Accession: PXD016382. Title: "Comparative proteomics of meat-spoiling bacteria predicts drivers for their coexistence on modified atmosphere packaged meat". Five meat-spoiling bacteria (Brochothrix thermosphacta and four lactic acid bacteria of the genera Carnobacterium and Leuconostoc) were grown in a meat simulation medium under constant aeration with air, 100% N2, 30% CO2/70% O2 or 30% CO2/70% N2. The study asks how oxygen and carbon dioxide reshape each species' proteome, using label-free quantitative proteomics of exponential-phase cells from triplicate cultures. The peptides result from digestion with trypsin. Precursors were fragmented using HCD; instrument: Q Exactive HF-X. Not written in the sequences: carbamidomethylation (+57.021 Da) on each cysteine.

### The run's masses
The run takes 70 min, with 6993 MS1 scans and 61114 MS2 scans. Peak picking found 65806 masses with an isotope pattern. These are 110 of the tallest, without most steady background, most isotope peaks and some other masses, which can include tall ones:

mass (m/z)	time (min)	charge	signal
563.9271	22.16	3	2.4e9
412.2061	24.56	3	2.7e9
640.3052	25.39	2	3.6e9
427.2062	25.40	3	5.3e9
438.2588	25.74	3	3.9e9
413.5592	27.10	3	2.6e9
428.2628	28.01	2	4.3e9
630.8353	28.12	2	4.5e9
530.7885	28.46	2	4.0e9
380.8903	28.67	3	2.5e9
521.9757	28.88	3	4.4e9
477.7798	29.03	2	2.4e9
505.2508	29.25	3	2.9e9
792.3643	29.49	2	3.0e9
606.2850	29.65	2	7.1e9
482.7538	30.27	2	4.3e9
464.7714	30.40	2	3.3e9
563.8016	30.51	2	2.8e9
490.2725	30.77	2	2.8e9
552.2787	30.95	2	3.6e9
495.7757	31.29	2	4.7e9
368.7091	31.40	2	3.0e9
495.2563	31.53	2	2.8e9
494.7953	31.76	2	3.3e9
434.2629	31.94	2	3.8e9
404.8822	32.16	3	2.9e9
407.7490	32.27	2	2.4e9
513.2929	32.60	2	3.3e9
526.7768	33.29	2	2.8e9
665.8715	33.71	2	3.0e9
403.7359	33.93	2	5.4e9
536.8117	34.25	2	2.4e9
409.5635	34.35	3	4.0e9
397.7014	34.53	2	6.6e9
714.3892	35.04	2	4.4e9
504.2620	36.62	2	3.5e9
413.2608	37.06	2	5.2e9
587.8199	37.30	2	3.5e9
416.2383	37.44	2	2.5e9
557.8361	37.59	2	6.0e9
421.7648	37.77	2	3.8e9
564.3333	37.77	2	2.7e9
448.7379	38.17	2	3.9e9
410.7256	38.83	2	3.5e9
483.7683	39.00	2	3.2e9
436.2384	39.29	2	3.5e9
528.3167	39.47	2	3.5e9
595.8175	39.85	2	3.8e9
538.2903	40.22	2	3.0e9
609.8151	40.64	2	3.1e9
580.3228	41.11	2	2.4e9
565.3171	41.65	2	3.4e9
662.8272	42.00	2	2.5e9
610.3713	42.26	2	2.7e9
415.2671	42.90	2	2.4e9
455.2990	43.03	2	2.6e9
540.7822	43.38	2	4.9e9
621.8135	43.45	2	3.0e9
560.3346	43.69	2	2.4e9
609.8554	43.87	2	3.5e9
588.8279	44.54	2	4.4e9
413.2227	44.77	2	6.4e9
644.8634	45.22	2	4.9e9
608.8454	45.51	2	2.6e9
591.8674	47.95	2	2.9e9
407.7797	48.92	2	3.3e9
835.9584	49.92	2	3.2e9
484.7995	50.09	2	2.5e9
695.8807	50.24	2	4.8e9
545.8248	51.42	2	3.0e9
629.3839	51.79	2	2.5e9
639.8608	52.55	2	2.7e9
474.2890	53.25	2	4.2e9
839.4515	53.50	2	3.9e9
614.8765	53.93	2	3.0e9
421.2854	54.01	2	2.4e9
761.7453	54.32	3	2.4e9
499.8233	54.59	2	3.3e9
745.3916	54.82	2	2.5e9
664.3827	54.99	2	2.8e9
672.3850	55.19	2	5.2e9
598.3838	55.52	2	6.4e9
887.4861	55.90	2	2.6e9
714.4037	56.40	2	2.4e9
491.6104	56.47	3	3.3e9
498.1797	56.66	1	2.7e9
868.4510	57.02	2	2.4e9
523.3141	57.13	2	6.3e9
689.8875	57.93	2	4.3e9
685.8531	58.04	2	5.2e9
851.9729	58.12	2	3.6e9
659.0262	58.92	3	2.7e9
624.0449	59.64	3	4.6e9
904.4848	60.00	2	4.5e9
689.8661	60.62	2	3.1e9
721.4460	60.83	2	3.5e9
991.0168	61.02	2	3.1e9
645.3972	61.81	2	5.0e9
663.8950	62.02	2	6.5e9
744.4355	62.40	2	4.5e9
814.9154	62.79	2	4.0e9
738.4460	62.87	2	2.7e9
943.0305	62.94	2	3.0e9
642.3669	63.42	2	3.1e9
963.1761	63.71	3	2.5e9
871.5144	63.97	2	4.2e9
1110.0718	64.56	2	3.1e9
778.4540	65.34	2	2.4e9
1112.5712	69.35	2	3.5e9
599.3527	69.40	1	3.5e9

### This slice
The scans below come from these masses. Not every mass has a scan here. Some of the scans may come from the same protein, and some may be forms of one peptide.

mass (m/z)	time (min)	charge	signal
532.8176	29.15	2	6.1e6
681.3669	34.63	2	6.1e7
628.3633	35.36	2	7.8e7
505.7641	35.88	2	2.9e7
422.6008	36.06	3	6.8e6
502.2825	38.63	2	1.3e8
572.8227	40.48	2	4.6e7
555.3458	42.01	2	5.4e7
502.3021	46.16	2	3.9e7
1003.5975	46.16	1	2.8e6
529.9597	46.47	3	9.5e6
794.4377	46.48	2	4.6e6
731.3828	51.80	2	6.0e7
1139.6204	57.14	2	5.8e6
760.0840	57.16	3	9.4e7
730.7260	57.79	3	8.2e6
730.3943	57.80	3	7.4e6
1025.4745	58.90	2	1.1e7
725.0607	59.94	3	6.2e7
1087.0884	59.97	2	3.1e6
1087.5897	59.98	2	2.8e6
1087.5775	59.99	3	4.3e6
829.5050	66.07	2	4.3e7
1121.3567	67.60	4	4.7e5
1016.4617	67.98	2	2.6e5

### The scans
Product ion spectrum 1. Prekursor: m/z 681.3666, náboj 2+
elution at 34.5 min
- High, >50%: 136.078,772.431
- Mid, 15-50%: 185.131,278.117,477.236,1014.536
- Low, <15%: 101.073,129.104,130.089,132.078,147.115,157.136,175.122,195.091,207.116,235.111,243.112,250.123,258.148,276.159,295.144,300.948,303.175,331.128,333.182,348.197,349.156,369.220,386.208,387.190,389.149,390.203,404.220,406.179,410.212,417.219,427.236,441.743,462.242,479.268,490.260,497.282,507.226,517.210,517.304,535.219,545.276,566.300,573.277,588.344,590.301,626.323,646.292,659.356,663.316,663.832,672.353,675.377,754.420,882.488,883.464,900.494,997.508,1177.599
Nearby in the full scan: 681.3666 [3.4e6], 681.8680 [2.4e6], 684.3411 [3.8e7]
Peaks accounted for:
772.43,y7
136.08,Y immonium
278.12,YN internal
185.13,b2
1014.54,y9
157.14,a2
883.46,y8-NH3
404.22,y3
406.18,YNQ internal
243.11,NQ internal
276.16,y2
147.12,y1
517.30,y4
590.30,b5
1177.60,y10
462.24,b4
129.10,y1-H2O
900.49,y8
675.38,y6
387.19,y3-NH3
386.21,y3-H2O
348.20,b3
101.07,Q immonium
258.15,y2-H2O
349.16,AYN internal
573.28,b5-NH3
626.32,PSAIQE internal
588.34,y5
441.74,y8-H2O++
207.12,AY-CO internal
130.09,y1-NH3
497.28,PSAIQ internal
754.42,y7-H2O
369.22,PSAI internal
997.51,y9-NH3
882.49,y8-H2O
250.12,YN-CO internal
235.11,AY internal
Ranking: {"LAYNQPSAIQEK": "firm"}
Protein: RNA helicase (CKN69_01810, A0A2R7ZYS2)

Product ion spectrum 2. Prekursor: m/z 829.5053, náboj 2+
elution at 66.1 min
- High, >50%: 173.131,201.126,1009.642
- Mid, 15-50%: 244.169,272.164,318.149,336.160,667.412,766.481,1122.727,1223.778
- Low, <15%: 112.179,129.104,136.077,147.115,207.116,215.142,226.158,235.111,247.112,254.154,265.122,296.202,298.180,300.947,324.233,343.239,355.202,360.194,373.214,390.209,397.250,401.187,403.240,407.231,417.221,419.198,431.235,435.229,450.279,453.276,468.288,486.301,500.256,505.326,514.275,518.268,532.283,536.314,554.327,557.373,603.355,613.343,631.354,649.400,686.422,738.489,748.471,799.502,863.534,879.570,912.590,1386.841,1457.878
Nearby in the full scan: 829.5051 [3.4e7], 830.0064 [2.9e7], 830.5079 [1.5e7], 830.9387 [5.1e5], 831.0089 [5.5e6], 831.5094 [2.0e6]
Peaks accounted for:
1009.64,y9
173.13,a2
201.13,b2
272.16,b3
244.17,y2
1223.78,y11
667.41,PLLETI internal
318.15,AYT-H2O internal
336.16,AYT internal
1122.73,y10
1457.88,y13
453.28,PLLE internal
631.35,b6-H2O
1386.84,y12
518.27,b5-H2O
554.33,PLLET internal
505.33,y9++
136.08,Y immonium
343.24,y3
557.37,y5
235.11,AY internal
207.12,AY-CO internal
435.23,b4
407.23,a4
686.42,y6
417.22,b4-H2O
799.50,y7
324.23,LPL internal
265.12,YT internal
215.14,TL internal
247.11,YT-H2O internal
254.15,b3-H2O
147.12,y1
226.16,y2-H2O
912.59,y8
129.10,y1-H2O
Ranking: {"TVAYTLPLLETIVPK": "firm"}
Protein: RNA helicase (CKN69_01810, A0A2R7ZYS2)

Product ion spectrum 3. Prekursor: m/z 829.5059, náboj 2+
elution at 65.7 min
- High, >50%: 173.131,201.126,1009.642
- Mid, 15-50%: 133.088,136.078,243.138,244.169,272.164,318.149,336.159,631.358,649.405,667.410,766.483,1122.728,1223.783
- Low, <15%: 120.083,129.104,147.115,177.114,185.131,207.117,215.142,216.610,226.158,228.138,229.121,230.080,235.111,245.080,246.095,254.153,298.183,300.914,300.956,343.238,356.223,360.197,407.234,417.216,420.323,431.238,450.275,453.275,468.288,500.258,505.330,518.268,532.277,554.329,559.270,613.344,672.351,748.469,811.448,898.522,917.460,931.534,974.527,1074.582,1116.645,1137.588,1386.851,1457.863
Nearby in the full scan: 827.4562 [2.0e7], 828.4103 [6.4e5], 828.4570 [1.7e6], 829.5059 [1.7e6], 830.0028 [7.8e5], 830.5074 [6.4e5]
Same precursor as scan 2 and at about the same time. The peaks in common include scan 2's y1, y2, y3, y9, y9++, y10, y11 and y12.
Peaks accounted for:
1009.64,y9
173.13,a2
201.13,b2
272.16,b3
244.17,y2
136.08,Y immonium
1223.78,y11
318.15,AYT-H2O internal
667.41,PLLETI internal
243.14,LE internal
631.36,b6-H2O
336.16,AYT internal
1122.73,y10
215.14,TL internal
129.10,y1-H2O
518.27,b5-H2O
147.12,y1
1386.85,y12
235.11,AY internal
453.28,PLLE internal
343.24,y3
554.33,PLLET internal
254.15,b3-H2O
207.12,AY-CO internal
356.22,LLE internal
505.33,y9++
417.22,b4-H2O
226.16,y2-H2O
Ranking: {"TVAYTLPLLETIVPK": "firm"}
Protein: RNA helicase (CKN69_01810, A0A2R7ZYS2)

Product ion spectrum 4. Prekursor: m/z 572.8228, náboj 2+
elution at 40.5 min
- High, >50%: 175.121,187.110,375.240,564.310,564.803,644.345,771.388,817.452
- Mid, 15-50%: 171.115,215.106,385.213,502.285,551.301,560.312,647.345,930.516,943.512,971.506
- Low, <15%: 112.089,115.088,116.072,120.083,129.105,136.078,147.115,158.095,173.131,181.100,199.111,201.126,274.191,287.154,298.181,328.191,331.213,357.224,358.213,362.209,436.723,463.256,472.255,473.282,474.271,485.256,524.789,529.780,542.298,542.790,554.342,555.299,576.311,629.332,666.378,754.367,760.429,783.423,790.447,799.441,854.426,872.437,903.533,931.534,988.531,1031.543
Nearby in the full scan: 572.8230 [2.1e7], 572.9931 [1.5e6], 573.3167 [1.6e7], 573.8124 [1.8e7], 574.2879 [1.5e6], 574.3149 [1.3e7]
Peaks accounted for:
564.31,p-NH3++
817.45,y9
187.11,a2
647.35,y7
215.11,b2
560.31,y6
385.21,b4
542.30,y6-H2O
760.43,y8
298.18,ISP internal
362.21,y4
328.19,b3
629.33,y7-H2O
129.11,y1-H2O
799.44,y9-H2O
463.26,y5
147.12,y1
Ranking: {"DVIGISPTGTGK": "firm"}
Protein: RNA helicase (CKN69_01810, A0A2R7ZYS2)

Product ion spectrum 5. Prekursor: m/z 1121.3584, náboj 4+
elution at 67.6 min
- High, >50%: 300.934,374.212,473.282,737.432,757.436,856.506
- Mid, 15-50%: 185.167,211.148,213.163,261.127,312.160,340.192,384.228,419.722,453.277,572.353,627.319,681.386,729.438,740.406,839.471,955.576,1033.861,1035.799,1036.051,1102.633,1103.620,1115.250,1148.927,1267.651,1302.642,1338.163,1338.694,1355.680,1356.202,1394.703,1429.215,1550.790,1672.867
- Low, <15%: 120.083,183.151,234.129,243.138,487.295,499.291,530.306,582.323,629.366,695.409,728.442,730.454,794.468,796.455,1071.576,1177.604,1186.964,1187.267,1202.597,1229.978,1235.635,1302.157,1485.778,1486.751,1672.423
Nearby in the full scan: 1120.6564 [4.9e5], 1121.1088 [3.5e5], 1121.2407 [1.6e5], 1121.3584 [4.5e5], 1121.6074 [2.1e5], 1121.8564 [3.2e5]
Peaks accounted for:
1115.25,y30+++
384.23,y4-H2O
213.16,b2
1355.68,y25++
681.39,b6
1148.93,y31+++
185.17,a2
1429.22,y26++
120.08,F immonium
794.47,b7
1485.78,y27++
499.29,y5
1177.60,y21++
1071.58,y10
Ranking: {"IVEPLEIELTPLYLFGGEIVTERPEQSEQVEVESKPASPK selected as M+2": "good"}
Protein: RNA helicase (CKN69_01810, A0A2R7ZYS2)

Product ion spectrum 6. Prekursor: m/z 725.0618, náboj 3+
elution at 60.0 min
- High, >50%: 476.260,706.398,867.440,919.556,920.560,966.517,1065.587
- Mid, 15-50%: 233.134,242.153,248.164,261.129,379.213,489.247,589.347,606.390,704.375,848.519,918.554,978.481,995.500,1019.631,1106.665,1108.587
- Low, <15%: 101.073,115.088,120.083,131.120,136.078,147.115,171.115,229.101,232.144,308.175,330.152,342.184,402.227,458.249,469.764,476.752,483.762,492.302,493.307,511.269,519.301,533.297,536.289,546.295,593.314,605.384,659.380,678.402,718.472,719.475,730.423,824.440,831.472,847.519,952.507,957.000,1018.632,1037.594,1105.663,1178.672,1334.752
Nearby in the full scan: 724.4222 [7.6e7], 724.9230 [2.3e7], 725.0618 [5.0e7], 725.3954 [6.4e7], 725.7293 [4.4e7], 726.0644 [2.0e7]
Peaks accounted for:
476.26,y4
1065.59,b10
867.44,y7
706.40,b7
966.52,b9
995.50,y8
589.35,y5
704.38,y6
978.48,y8-NH3
242.15,IQ internal
1108.59,y9
489.25,y8-H2O++
248.16,y2
533.30,b10++
536.29,b5
1178.67,b11
136.08,Y immonium
330.15,PMT internal
593.31,b6
101.07,Q immonium
1037.59,a10
171.12,b2
483.76,b9++
402.23,b8++
678.40,a7
147.12,y1
458.25,y4-H2O
308.18,IHG internal
Ranking: {"GLDIHGLPYVIQYDLPMTK": "firm"}
Protein: RNA helicase (CKN69_01810, A0A2R7ZYS2)
Looks chimeric with: M(ox)LADIAVHDAAAFTALAEQAK/3 at m/z 725.04, with b2 261.13, y5 546.30, y6 659.38, y7 730.42, y8 831.47

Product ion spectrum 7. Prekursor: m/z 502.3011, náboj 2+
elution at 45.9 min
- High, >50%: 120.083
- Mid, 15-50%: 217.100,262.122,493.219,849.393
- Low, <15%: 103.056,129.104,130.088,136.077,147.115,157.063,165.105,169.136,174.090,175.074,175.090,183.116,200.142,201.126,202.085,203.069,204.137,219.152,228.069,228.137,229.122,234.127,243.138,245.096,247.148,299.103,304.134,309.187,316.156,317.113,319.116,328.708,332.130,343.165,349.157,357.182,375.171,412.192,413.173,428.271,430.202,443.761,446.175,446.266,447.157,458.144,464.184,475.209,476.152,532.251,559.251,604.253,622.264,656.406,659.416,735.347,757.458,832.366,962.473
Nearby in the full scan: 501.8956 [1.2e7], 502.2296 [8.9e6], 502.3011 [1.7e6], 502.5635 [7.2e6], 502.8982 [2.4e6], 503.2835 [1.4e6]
Peaks accounted for:
120.08,F immonium
219.15,a2
147.12,y1
129.10,y1-H2O
656.41,y6
247.15,b2
130.09,y1-NH3
757.46,y7
316.16,y3-NH3
328.71,y6++
443.76,y8-H2O++
204.14,y2
446.27,y4
Ranking: {"VFTPLIEGK": "firm"}
Protein: RNA helicase (CKN69_01810, A0A2R7ZYS2)

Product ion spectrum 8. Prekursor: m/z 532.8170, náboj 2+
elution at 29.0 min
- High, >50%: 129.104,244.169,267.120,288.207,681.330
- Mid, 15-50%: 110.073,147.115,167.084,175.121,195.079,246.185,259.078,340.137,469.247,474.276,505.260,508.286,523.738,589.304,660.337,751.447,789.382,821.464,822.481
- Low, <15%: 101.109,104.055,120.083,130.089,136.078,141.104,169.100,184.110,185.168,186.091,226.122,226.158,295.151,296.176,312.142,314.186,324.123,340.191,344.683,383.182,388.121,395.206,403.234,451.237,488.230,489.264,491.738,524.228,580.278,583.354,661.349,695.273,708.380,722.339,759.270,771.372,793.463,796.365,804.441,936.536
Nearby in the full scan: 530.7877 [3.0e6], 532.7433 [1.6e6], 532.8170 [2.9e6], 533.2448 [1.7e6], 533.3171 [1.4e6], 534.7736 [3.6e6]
Peaks accounted for:
129.10,y1-H2O
244.17,y2
751.45,y7
147.12,y1
822.48,y8
821.46,b8
936.54,y9
583.35,y5
226.16,y2-H2O
314.19,b3
708.38,b7
130.09,y1-NH3
226.12,b2-NH3
101.11,a1
403.23,y8-NH3++
296.18,b3-H2O
804.44,b8-NH3
Ranking: {"KNAPAPEIPK": "firm"}
Protein: RNA helicase (CKN69_01810, A0A2R7ZYS2)

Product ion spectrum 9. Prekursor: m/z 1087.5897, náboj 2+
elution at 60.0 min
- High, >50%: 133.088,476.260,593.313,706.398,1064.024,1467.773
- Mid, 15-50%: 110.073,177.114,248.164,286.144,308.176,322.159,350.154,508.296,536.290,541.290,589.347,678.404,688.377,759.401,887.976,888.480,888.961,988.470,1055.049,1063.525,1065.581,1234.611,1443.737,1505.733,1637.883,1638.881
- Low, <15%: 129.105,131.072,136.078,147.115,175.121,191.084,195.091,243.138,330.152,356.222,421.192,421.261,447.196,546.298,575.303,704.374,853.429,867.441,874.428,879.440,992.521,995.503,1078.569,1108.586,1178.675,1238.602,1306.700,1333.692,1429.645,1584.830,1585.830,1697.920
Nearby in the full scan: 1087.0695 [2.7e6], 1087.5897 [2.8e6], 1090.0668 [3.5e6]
Peaks accounted for:
706.40,b7
476.26,y4
1467.77,y12
593.31,b6
536.29,b5
589.35,y5
678.40,a7
110.07,H immonium
286.14,b3
508.30,a5
308.18,IHG internal
888.48,y15++ iso1
1638.88,y14 iso1
248.16,y2
1637.88,y14
887.98,y15++
1065.58,b10
867.44,y7
1697.92,b15
136.08,Y immonium
1585.83,b14 iso1
330.15,PMT internal
1108.59,y9
1584.83,b14
704.37,y6
147.12,y1
195.09,HG internal
995.50,y8
1178.68,b11
421.26,IHGL internal
1078.57,p-NH3++
575.30,b6-H2O
129.11,y1-H2O
Ranking: {"GLDIHGLPYVIQYDLPMTK selected as M+1": "firm"}
Protein: RNA helicase (CKN69_01810, A0A2R7ZYS2)

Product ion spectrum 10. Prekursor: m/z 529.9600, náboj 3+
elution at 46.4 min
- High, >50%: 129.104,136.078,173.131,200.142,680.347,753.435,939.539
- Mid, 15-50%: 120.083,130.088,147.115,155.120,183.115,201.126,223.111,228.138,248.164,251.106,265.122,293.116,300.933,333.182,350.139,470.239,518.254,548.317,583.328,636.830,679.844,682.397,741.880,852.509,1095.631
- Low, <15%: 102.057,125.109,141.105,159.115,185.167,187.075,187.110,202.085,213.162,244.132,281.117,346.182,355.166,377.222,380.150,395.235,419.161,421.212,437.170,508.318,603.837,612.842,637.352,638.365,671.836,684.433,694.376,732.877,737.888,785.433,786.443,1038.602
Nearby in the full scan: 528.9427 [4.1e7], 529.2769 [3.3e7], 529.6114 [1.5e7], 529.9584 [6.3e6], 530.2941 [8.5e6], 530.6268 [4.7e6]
Peaks accounted for:
136.08,Y immonium
939.54,y9
753.44,y7
173.13,a2
129.10,y1-H2O
223.11,SY-CO internal
201.13,b2
265.12,YE-CO internal
583.33,y5
470.24,y4
147.12,y1
682.40,y6
293.12,YE internal
183.12,b2-H2O
1095.63,y11
350.14,YEG internal
333.18,y3
251.11,SY internal
548.32,y11++
852.51,y8
130.09,y1-NH3
612.84,y12++
694.38,y13++
187.08,EG internal
346.18,b3-H2O
159.12,VS-CO internal
603.84,y12-H2O++
244.13,GVS internal
377.22,y7++
380.15,SYE internal
187.11,VS internal
102.06,E immonium
737.89,y14++
213.16,VL internal
437.17,SYEG internal
1038.60,y10
185.17,VL-CO internal
Ranking: {"LSYEGVSVAVLHGEK": "firm"}
Protein: RNA helicase (CKN69_01810, A0A2R7ZYS2)

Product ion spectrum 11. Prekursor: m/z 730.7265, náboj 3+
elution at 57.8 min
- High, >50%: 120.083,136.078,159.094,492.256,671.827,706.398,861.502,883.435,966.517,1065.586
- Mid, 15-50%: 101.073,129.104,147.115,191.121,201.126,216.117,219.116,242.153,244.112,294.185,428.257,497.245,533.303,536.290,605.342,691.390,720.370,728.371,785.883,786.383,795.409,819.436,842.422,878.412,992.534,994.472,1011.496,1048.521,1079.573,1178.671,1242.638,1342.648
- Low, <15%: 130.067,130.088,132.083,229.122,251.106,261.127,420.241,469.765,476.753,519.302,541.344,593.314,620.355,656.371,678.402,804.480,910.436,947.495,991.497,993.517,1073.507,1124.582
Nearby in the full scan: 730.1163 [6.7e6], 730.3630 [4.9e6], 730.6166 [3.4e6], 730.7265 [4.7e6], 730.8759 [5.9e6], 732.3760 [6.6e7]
Peaks accounted for:
492.26,y4
136.08,Y immonium
1065.59,b10
706.40,b7
883.44,y7
966.52,b9
605.34,y5
428.26,y4-CH4SO
720.37,y6
1011.50,y8
147.12,y1
819.44,y7-CH4SO
994.47,y8-NH3
129.10,y1-H2O
533.30,b10++
497.25,y8-H2O++
1178.67,b11
536.29,b5
101.07,Q immonium
593.31,b6
656.37,y6-CH4SO
678.40,a7
947.50,y8-CH4SO
1124.58,y9
130.09,y1-NH3
541.34,y5-CH4SO
Ranking: {"GLDIHGLPYVIQYDLPM(ox)TK selected as M+1": "firm"}
Protein: RNA helicase (CKN69_01810, A0A2R7ZYS2)

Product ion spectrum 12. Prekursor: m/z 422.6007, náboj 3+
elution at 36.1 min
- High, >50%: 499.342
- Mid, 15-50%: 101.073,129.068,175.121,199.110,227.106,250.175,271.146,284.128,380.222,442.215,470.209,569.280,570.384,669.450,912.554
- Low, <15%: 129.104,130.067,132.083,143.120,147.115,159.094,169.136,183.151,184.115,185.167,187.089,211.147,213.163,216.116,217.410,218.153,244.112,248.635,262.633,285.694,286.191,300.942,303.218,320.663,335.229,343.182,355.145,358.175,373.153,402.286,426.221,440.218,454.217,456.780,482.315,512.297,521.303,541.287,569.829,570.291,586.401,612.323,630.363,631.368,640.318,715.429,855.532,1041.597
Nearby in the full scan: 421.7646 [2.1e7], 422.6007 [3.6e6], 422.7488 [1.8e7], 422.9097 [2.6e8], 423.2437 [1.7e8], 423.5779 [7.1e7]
Peaks accounted for:
175.12,y1
303.22,y2
286.19,y2-NH3
715.43,y7
Ranking: {"VQPLIGGANIKR": "good"}
Protein: RNA helicase (CKN69_01810, A0A2R7ZYS2)

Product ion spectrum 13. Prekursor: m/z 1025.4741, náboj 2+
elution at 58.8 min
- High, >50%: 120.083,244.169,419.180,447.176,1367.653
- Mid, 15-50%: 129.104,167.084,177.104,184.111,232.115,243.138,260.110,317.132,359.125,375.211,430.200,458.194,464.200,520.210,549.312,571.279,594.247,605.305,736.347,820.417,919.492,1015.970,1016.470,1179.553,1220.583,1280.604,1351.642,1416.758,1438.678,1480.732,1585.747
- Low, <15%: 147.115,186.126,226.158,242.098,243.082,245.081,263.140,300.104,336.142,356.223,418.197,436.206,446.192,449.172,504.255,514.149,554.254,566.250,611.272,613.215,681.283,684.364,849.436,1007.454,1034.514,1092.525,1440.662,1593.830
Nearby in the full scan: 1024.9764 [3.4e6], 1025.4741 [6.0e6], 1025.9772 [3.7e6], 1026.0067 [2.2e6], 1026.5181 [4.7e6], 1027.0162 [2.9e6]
Peaks accounted for:
120.08,F immonium
244.17,y2
447.18,b4-NH3
1438.68,y13
1016.47,p-NH3++
1280.60,y11
260.11,b2
1015.97,p-H2O++
317.13,b3
605.31,y5
736.35,y6
375.21,y3
1179.55,y10
1351.64,y12
232.12,a2
1585.75,y14
129.10,y1-H2O
464.20,b4
594.25,b5-NH3
243.14,EI internal
147.12,y1
446.19,b4-H2O
436.21,a4
849.44,y7
504.26,y4
336.14,MGF internal
226.16,y2-H2O
1092.53,y9
300.10,b3-NH3
681.28,b6-NH3
243.08,b2-NH3
242.10,b2-H2O
611.27,b5
Ranking: {"QMGFFSATSNEIMTEMPK selected as M+1": "firm"}
Protein: RNA helicase (CKN69_01810, A0A2R7ZYS2)

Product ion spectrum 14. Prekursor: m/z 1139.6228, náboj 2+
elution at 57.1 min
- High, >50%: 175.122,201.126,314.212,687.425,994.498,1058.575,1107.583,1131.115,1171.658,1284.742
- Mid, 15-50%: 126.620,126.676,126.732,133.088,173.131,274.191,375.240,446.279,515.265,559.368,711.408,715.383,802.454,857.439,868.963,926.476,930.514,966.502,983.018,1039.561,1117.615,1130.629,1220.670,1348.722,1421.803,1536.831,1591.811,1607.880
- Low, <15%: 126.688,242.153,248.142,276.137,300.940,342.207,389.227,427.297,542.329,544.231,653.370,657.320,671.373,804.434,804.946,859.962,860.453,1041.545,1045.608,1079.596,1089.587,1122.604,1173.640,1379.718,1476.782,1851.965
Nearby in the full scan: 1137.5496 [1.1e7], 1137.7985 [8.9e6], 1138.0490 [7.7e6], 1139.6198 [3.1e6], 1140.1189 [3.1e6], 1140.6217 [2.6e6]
Peaks accounted for:
1171.66,y10
1131.12,p-NH3++
687.43,y6
1058.58,y9
175.12,y1
314.21,b3
201.13,b2
1107.58,b10
994.50,b9
1284.74,y11
930.51,y8
1421.80,y12
1220.67,b11
1039.56,y18++
446.28,y4
375.24,y3
868.96,y15++
802.45,y7
983.02,y17++
173.13,a2
1536.83,y13
711.41,y12++
1591.81,b14
1348.72,b12
966.50,a9
857.44,b8
926.48,y16++
1607.88,y14
274.19,y2
559.37,y5
342.21,ILD internal
671.37,b6
542.33,b5
242.15,LQ internal
804.43,y14++
427.30,b4
860.45,y15-NH3++
1041.55,y9-NH3
1476.78,b13
859.96,y15-H2O++
Ranking: {"TVILDEADHLLQQDQLATVR": "firm"}
Protein: RNA helicase (CKN69_01810, A0A2R7ZYS2)

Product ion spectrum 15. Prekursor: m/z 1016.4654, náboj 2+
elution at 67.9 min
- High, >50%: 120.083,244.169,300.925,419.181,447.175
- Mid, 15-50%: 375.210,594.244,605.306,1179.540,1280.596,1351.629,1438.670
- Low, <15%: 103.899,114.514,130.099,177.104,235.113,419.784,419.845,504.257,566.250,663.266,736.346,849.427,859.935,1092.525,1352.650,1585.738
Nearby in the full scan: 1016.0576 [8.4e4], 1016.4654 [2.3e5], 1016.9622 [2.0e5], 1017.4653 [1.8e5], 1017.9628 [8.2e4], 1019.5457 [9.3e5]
Peaks accounted for:
120.08,F immonium
419.18,a4
447.18,b4
244.17,y2
1280.60,y11
1438.67,y13
375.21,y3
605.31,y5
1351.63,y12
1179.54,y10
594.24,b5
663.27,b6-H2O
1585.74,y14
736.35,y6
504.26,y4
1092.53,y9
849.43,y7
566.25,a5
Ranking: {"(pyro)-QMGFFSATSNEIMTEMPK": "firm"}
Protein: RNA helicase (CKN69_01810, A0A2R7ZYS2)

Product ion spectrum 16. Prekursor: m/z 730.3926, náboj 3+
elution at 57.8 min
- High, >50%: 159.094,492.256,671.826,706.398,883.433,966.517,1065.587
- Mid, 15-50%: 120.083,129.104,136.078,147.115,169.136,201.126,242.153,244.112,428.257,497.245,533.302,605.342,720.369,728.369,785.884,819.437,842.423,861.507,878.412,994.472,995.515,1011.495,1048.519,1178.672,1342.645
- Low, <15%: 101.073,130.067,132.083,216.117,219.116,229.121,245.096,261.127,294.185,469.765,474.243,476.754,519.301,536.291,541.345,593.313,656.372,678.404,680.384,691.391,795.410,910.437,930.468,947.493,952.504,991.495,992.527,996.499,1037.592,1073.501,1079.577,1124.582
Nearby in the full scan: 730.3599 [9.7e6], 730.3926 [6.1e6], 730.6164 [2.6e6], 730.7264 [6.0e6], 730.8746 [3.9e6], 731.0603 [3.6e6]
Compared with scan 6, this peptide measures about 15.99 Da heavier. Recurring here: that scan's b5, b6, b7, b9, b10, b10++, b11 and y1. Shifted by that mass: scan 6's y4 to 492.26, y5 to 605.34, y6 to 720.37, y7 to 883.43, y8 to 1011.50.
Peaks accounted for:
492.26,y4
1065.59,b10
706.40,b7
883.43,y7
966.52,b9
136.08,Y immonium
720.37,y6
605.34,y5
428.26,y4-CH4SO
242.15,IQ internal
1011.50,y8
819.44,y7-CH4SO
994.47,y8-NH3
497.25,y8-H2O++
533.30,b10++
129.10,y1-H2O
1178.67,b11
201.13,LD-CO internal
147.12,y1
101.07,Q immonium
593.31,b6
536.29,b5
947.49,y8-CH4SO
261.13,PY internal
541.35,y5-CH4SO
474.24,y4-H2O
678.40,a7
1037.59,a10
229.12,LD internal
656.37,y6-CH4SO
1124.58,y9
Ranking: {"GLDIHGLPYVIQYDLPM(ox)TK": "firm"}
Protein: RNA helicase (CKN69_01810, A0A2R7ZYS2)

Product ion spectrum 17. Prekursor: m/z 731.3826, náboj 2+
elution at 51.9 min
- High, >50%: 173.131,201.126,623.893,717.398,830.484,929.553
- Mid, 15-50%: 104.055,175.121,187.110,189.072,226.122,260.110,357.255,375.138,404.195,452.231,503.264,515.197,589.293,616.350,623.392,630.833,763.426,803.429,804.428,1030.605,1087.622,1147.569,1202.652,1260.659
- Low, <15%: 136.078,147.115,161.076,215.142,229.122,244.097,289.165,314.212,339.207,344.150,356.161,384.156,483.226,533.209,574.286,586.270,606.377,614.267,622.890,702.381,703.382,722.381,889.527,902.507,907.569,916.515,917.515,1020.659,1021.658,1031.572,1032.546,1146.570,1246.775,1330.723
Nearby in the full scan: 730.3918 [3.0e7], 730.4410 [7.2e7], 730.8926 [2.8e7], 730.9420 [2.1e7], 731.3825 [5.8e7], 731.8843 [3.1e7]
Peaks accounted for:
830.48,y7
717.40,y6
929.55,y8
189.07,b2
175.12,y1
1087.62,y10
616.35,y5
104.06,M immonium
503.26,y4
375.14,b4
404.20,y3
1202.65,y11
260.11,b3
1030.61,y9
515.20,b6-H2O
614.27,b7-H2O
722.38,p-H2O++
244.10,GAD internal
215.14,LT internal
1330.72,y13
533.21,b6
161.08,a2
Ranking: {"MGADGTVLTLVNDR": "firm"}
Protein: RNA helicase (CKN69_01810, A0A2R7ZYS2)
Looks chimeric with: SIIDDLTIHYNR/2 at m/z 730.39, with b2 201.13, y2 289.17, b3 314.21, y3 452.23, y4 589.29, y5 702.38, y6 803.43, y7 916.52, y9 1146.57

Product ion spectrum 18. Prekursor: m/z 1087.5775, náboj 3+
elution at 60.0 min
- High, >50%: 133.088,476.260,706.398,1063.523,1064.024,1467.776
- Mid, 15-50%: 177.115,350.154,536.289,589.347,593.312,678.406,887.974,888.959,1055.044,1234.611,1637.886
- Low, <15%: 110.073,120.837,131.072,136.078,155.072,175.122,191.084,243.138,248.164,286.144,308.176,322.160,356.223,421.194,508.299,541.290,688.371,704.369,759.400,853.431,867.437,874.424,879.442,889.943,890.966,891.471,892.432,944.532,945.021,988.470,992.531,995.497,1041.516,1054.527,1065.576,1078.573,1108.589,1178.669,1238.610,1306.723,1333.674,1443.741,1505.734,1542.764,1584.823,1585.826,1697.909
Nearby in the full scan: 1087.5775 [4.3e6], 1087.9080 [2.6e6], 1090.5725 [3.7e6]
Peaks accounted for:
706.40,b7
536.29,b5
593.31,b6
888.96,b16-H2O++
286.14,b3
1697.91,b15
1065.58,b10
110.07,H immonium
688.37,b7-H2O
308.18,IHG internal
1585.83,b14 iso1
1584.82,b14
175.12,y1
1178.67,b11
1306.72,b12
136.08,Y immonium
1542.76,b27++
Ranking: {"GLDIHGLPYVIQYDLPMTKESYIHRSGR selected as M+2": "good"}
Protein: RNA helicase (CKN69_01810, A0A2R7ZYS2)

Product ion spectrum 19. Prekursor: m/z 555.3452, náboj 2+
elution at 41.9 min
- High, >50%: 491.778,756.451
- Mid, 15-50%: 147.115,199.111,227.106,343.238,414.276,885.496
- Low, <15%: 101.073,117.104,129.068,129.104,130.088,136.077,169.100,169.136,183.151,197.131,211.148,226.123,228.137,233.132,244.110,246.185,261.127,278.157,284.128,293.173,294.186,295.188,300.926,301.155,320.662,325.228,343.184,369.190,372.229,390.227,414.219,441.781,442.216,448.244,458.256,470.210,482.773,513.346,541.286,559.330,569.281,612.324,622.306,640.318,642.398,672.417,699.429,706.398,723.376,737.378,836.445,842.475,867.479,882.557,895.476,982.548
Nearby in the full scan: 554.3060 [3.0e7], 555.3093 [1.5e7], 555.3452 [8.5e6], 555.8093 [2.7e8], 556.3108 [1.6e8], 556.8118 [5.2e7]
Peaks accounted for:
147.12,y1
129.10,y1-H2O
101.07,Q immonium
130.09,y1-NH3
882.56,y9
228.14,b2
559.33,y6
672.42,y7
441.78,y9++
Ranking: {"VQPLIGGANIK": "tentative"}
Protein: RNA helicase (CKN69_01810, A0A2R7ZYS2), if the peptide is right
Looks chimeric with: GAPEGWVAPVK/2 at m/z 555.81, with b2 129.07, b3 226.12, y2 246.19, y3 343.24, y4 414.28, y5 513.35, y6 699.43, y7 756.45, y8 885.50, y9 982.55

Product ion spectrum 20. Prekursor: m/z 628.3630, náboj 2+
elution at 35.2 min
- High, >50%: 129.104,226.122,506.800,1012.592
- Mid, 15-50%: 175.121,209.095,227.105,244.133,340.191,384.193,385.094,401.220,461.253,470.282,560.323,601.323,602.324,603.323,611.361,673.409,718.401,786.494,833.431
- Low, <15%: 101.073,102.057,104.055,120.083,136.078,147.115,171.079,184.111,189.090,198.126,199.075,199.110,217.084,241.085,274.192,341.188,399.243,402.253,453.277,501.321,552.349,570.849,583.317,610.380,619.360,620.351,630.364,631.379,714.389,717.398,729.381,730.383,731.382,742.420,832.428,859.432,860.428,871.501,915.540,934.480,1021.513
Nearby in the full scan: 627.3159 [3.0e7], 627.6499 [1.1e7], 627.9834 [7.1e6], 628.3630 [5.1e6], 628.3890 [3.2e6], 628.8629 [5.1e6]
Peaks accounted for:
1012.59,y10
506.80,y10++
226.12,b2-H2O
673.41,y7
175.12,y1
560.32,y6
227.11,b2-NH3
461.25,y5
786.49,y8
340.19,b6-NH3++
244.13,b2
915.54,y9
453.28,PEII internal
102.06,E immonium
570.85,y11++
619.36,p-H2O++
341.19,b3
552.35,PEIIV internal
583.32,b5
Ranking: {"DKPEIIVGTAGR": "firm"}
Protein: RNA helicase (CKN69_01810, A0A2R7ZYS2)

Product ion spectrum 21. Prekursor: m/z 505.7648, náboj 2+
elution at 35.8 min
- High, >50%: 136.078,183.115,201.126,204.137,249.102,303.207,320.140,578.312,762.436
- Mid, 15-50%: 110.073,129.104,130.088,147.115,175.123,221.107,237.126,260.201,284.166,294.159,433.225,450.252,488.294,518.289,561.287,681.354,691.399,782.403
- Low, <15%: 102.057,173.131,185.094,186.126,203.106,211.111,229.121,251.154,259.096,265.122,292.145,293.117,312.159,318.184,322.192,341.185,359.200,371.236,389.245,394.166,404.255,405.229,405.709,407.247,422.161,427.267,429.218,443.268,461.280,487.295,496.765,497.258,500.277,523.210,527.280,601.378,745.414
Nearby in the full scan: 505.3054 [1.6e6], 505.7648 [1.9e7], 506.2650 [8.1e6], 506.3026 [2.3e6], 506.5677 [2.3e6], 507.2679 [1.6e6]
Peaks accounted for:
201.13,a2
136.08,Y immonium
782.40,y6
518.29,y4
147.12,y1
681.35,y5
129.10,y1-H2O
260.20,y2
130.09,y1-NH3
389.25,y3
371.24,y3-H2O
312.16,b3-H2O
500.28,y4-H2O
523.21,TYEE internal
211.11,b2-H2O
422.16,YEE internal
229.12,b2
102.06,a1
394.17,TYE internal
341.19,y5++
Ranking: {"EVTYEELK": "good"}
Looks chimeric with: (pyro)-QHALQQFR/2 at m/z 505.76, with y1 175.12, b2 249.10, b3 320.14, y2 322.19, b4 433.23, y3 450.25, b5 561.29, y4 578.31, y5 691.40, y6 762.44

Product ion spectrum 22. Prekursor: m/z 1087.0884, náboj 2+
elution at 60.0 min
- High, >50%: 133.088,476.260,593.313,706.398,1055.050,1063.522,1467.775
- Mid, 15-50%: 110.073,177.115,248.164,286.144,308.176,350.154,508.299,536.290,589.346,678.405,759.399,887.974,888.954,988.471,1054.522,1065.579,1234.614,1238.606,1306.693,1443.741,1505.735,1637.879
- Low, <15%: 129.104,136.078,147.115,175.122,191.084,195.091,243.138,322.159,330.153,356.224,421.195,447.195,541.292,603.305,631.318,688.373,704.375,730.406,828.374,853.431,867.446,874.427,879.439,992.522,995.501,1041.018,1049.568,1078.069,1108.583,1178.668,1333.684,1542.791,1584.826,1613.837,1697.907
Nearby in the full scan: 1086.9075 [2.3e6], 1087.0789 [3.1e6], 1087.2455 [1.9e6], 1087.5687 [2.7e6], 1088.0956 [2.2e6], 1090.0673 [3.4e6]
Same neutral mass as scan 6, in a different charge state and at about the same time. The peaks in common include that scan's y1, y2, y4, y5, y6, y7, y8 and y9.
Peaks accounted for:
706.40,b7
1467.78,y12
476.26,y4
593.31,b6
536.29,b5
589.35,y5
678.41,a7
1637.88,y14
887.97,y15++
286.14,b3
248.16,y2
110.07,H immonium
308.18,IHG internal
1065.58,b10
1697.91,b15
1584.83,b14
1108.58,y9
867.45,y7
330.15,PMT internal
995.50,y8
1178.67,b11
704.38,y6
129.10,y1-H2O
1049.57,y18-H2O++
147.12,y1
136.08,Y immonium
195.09,HG internal
Ranking: {"GLDIHGLPYVIQYDLPMTK": "firm"}
Protein: RNA helicase (CKN69_01810, A0A2R7ZYS2)

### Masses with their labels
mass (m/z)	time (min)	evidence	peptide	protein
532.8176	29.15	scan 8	KNAPAPEIPK	RNA helicase (A0A2R7ZYS2)
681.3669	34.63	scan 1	LAYNQPSAIQEK	RNA helicase (A0A2R7ZYS2)
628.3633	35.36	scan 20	DKPEIIVGTAGR	RNA helicase (A0A2R7ZYS2)
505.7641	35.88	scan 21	EVTYEELK	-
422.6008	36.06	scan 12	VQPLIGGANIKR	RNA helicase (A0A2R7ZYS2)
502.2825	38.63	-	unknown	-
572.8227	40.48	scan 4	DVIGISPTGTGK	RNA helicase (A0A2R7ZYS2)
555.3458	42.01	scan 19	VQPLIGGANIK (uncertain)	RNA helicase (A0A2R7ZYS2), if the peptide is right
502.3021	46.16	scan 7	VFTPLIEGK	RNA helicase (A0A2R7ZYS2)
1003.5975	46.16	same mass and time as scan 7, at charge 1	VFTPLIEGK	RNA helicase (A0A2R7ZYS2)
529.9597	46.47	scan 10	LSYEGVSVAVLHGEK	RNA helicase (A0A2R7ZYS2)
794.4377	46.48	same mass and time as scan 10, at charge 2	LSYEGVSVAVLHGEK	RNA helicase (A0A2R7ZYS2)
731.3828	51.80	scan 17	MGADGTVLTLVNDR	RNA helicase (A0A2R7ZYS2)
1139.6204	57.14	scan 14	TVILDEADHLLQQDQLATVR	RNA helicase (A0A2R7ZYS2)
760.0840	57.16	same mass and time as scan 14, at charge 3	TVILDEADHLLQQDQLATVR	RNA helicase (A0A2R7ZYS2)
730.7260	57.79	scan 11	GLDIHGLPYVIQYDLPM(ox)TK selected as M+1	RNA helicase (A0A2R7ZYS2)
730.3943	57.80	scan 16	GLDIHGLPYVIQYDLPM(ox)TK	RNA helicase (A0A2R7ZYS2)
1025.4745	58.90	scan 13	QMGFFSATSNEIMTEMPK selected as M+1	RNA helicase (A0A2R7ZYS2)
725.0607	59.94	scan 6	GLDIHGLPYVIQYDLPMTK	RNA helicase (A0A2R7ZYS2)
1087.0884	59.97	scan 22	GLDIHGLPYVIQYDLPMTK	RNA helicase (A0A2R7ZYS2)
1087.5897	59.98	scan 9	GLDIHGLPYVIQYDLPMTK selected as M+1	RNA helicase (A0A2R7ZYS2)
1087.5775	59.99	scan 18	GLDIHGLPYVIQYDLPMTKESYIHRSGR selected as M+2	RNA helicase (A0A2R7ZYS2)
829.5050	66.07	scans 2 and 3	TVAYTLPLLETIVPK	RNA helicase (A0A2R7ZYS2)
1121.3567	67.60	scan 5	IVEPLEIELTPLYLFGGEIVTERPEQSEQVEVESKPASPK selected as M+2	RNA helicase (A0A2R7ZYS2)
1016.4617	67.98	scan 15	(pyro)-QMGFFSATSNEIMTEMPK	RNA helicase (A0A2R7ZYS2)

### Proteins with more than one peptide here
- Scans 1, 2, 3, 4, 5, 6, 7, 8, 9, 10, 11, 12, 13, 14, 15, 16, 17, 18, 20 and 22: 14 peptides of RNA helicase (CKN69_01810, A0A2R7ZYS2). These scans cover residues 15-62, 95-106, 113-124, 141-160, 171-188, 253-267, 296-323, 327-340, 348-387 and 394-403 of its 423 residues. Scan 19 may belong here too.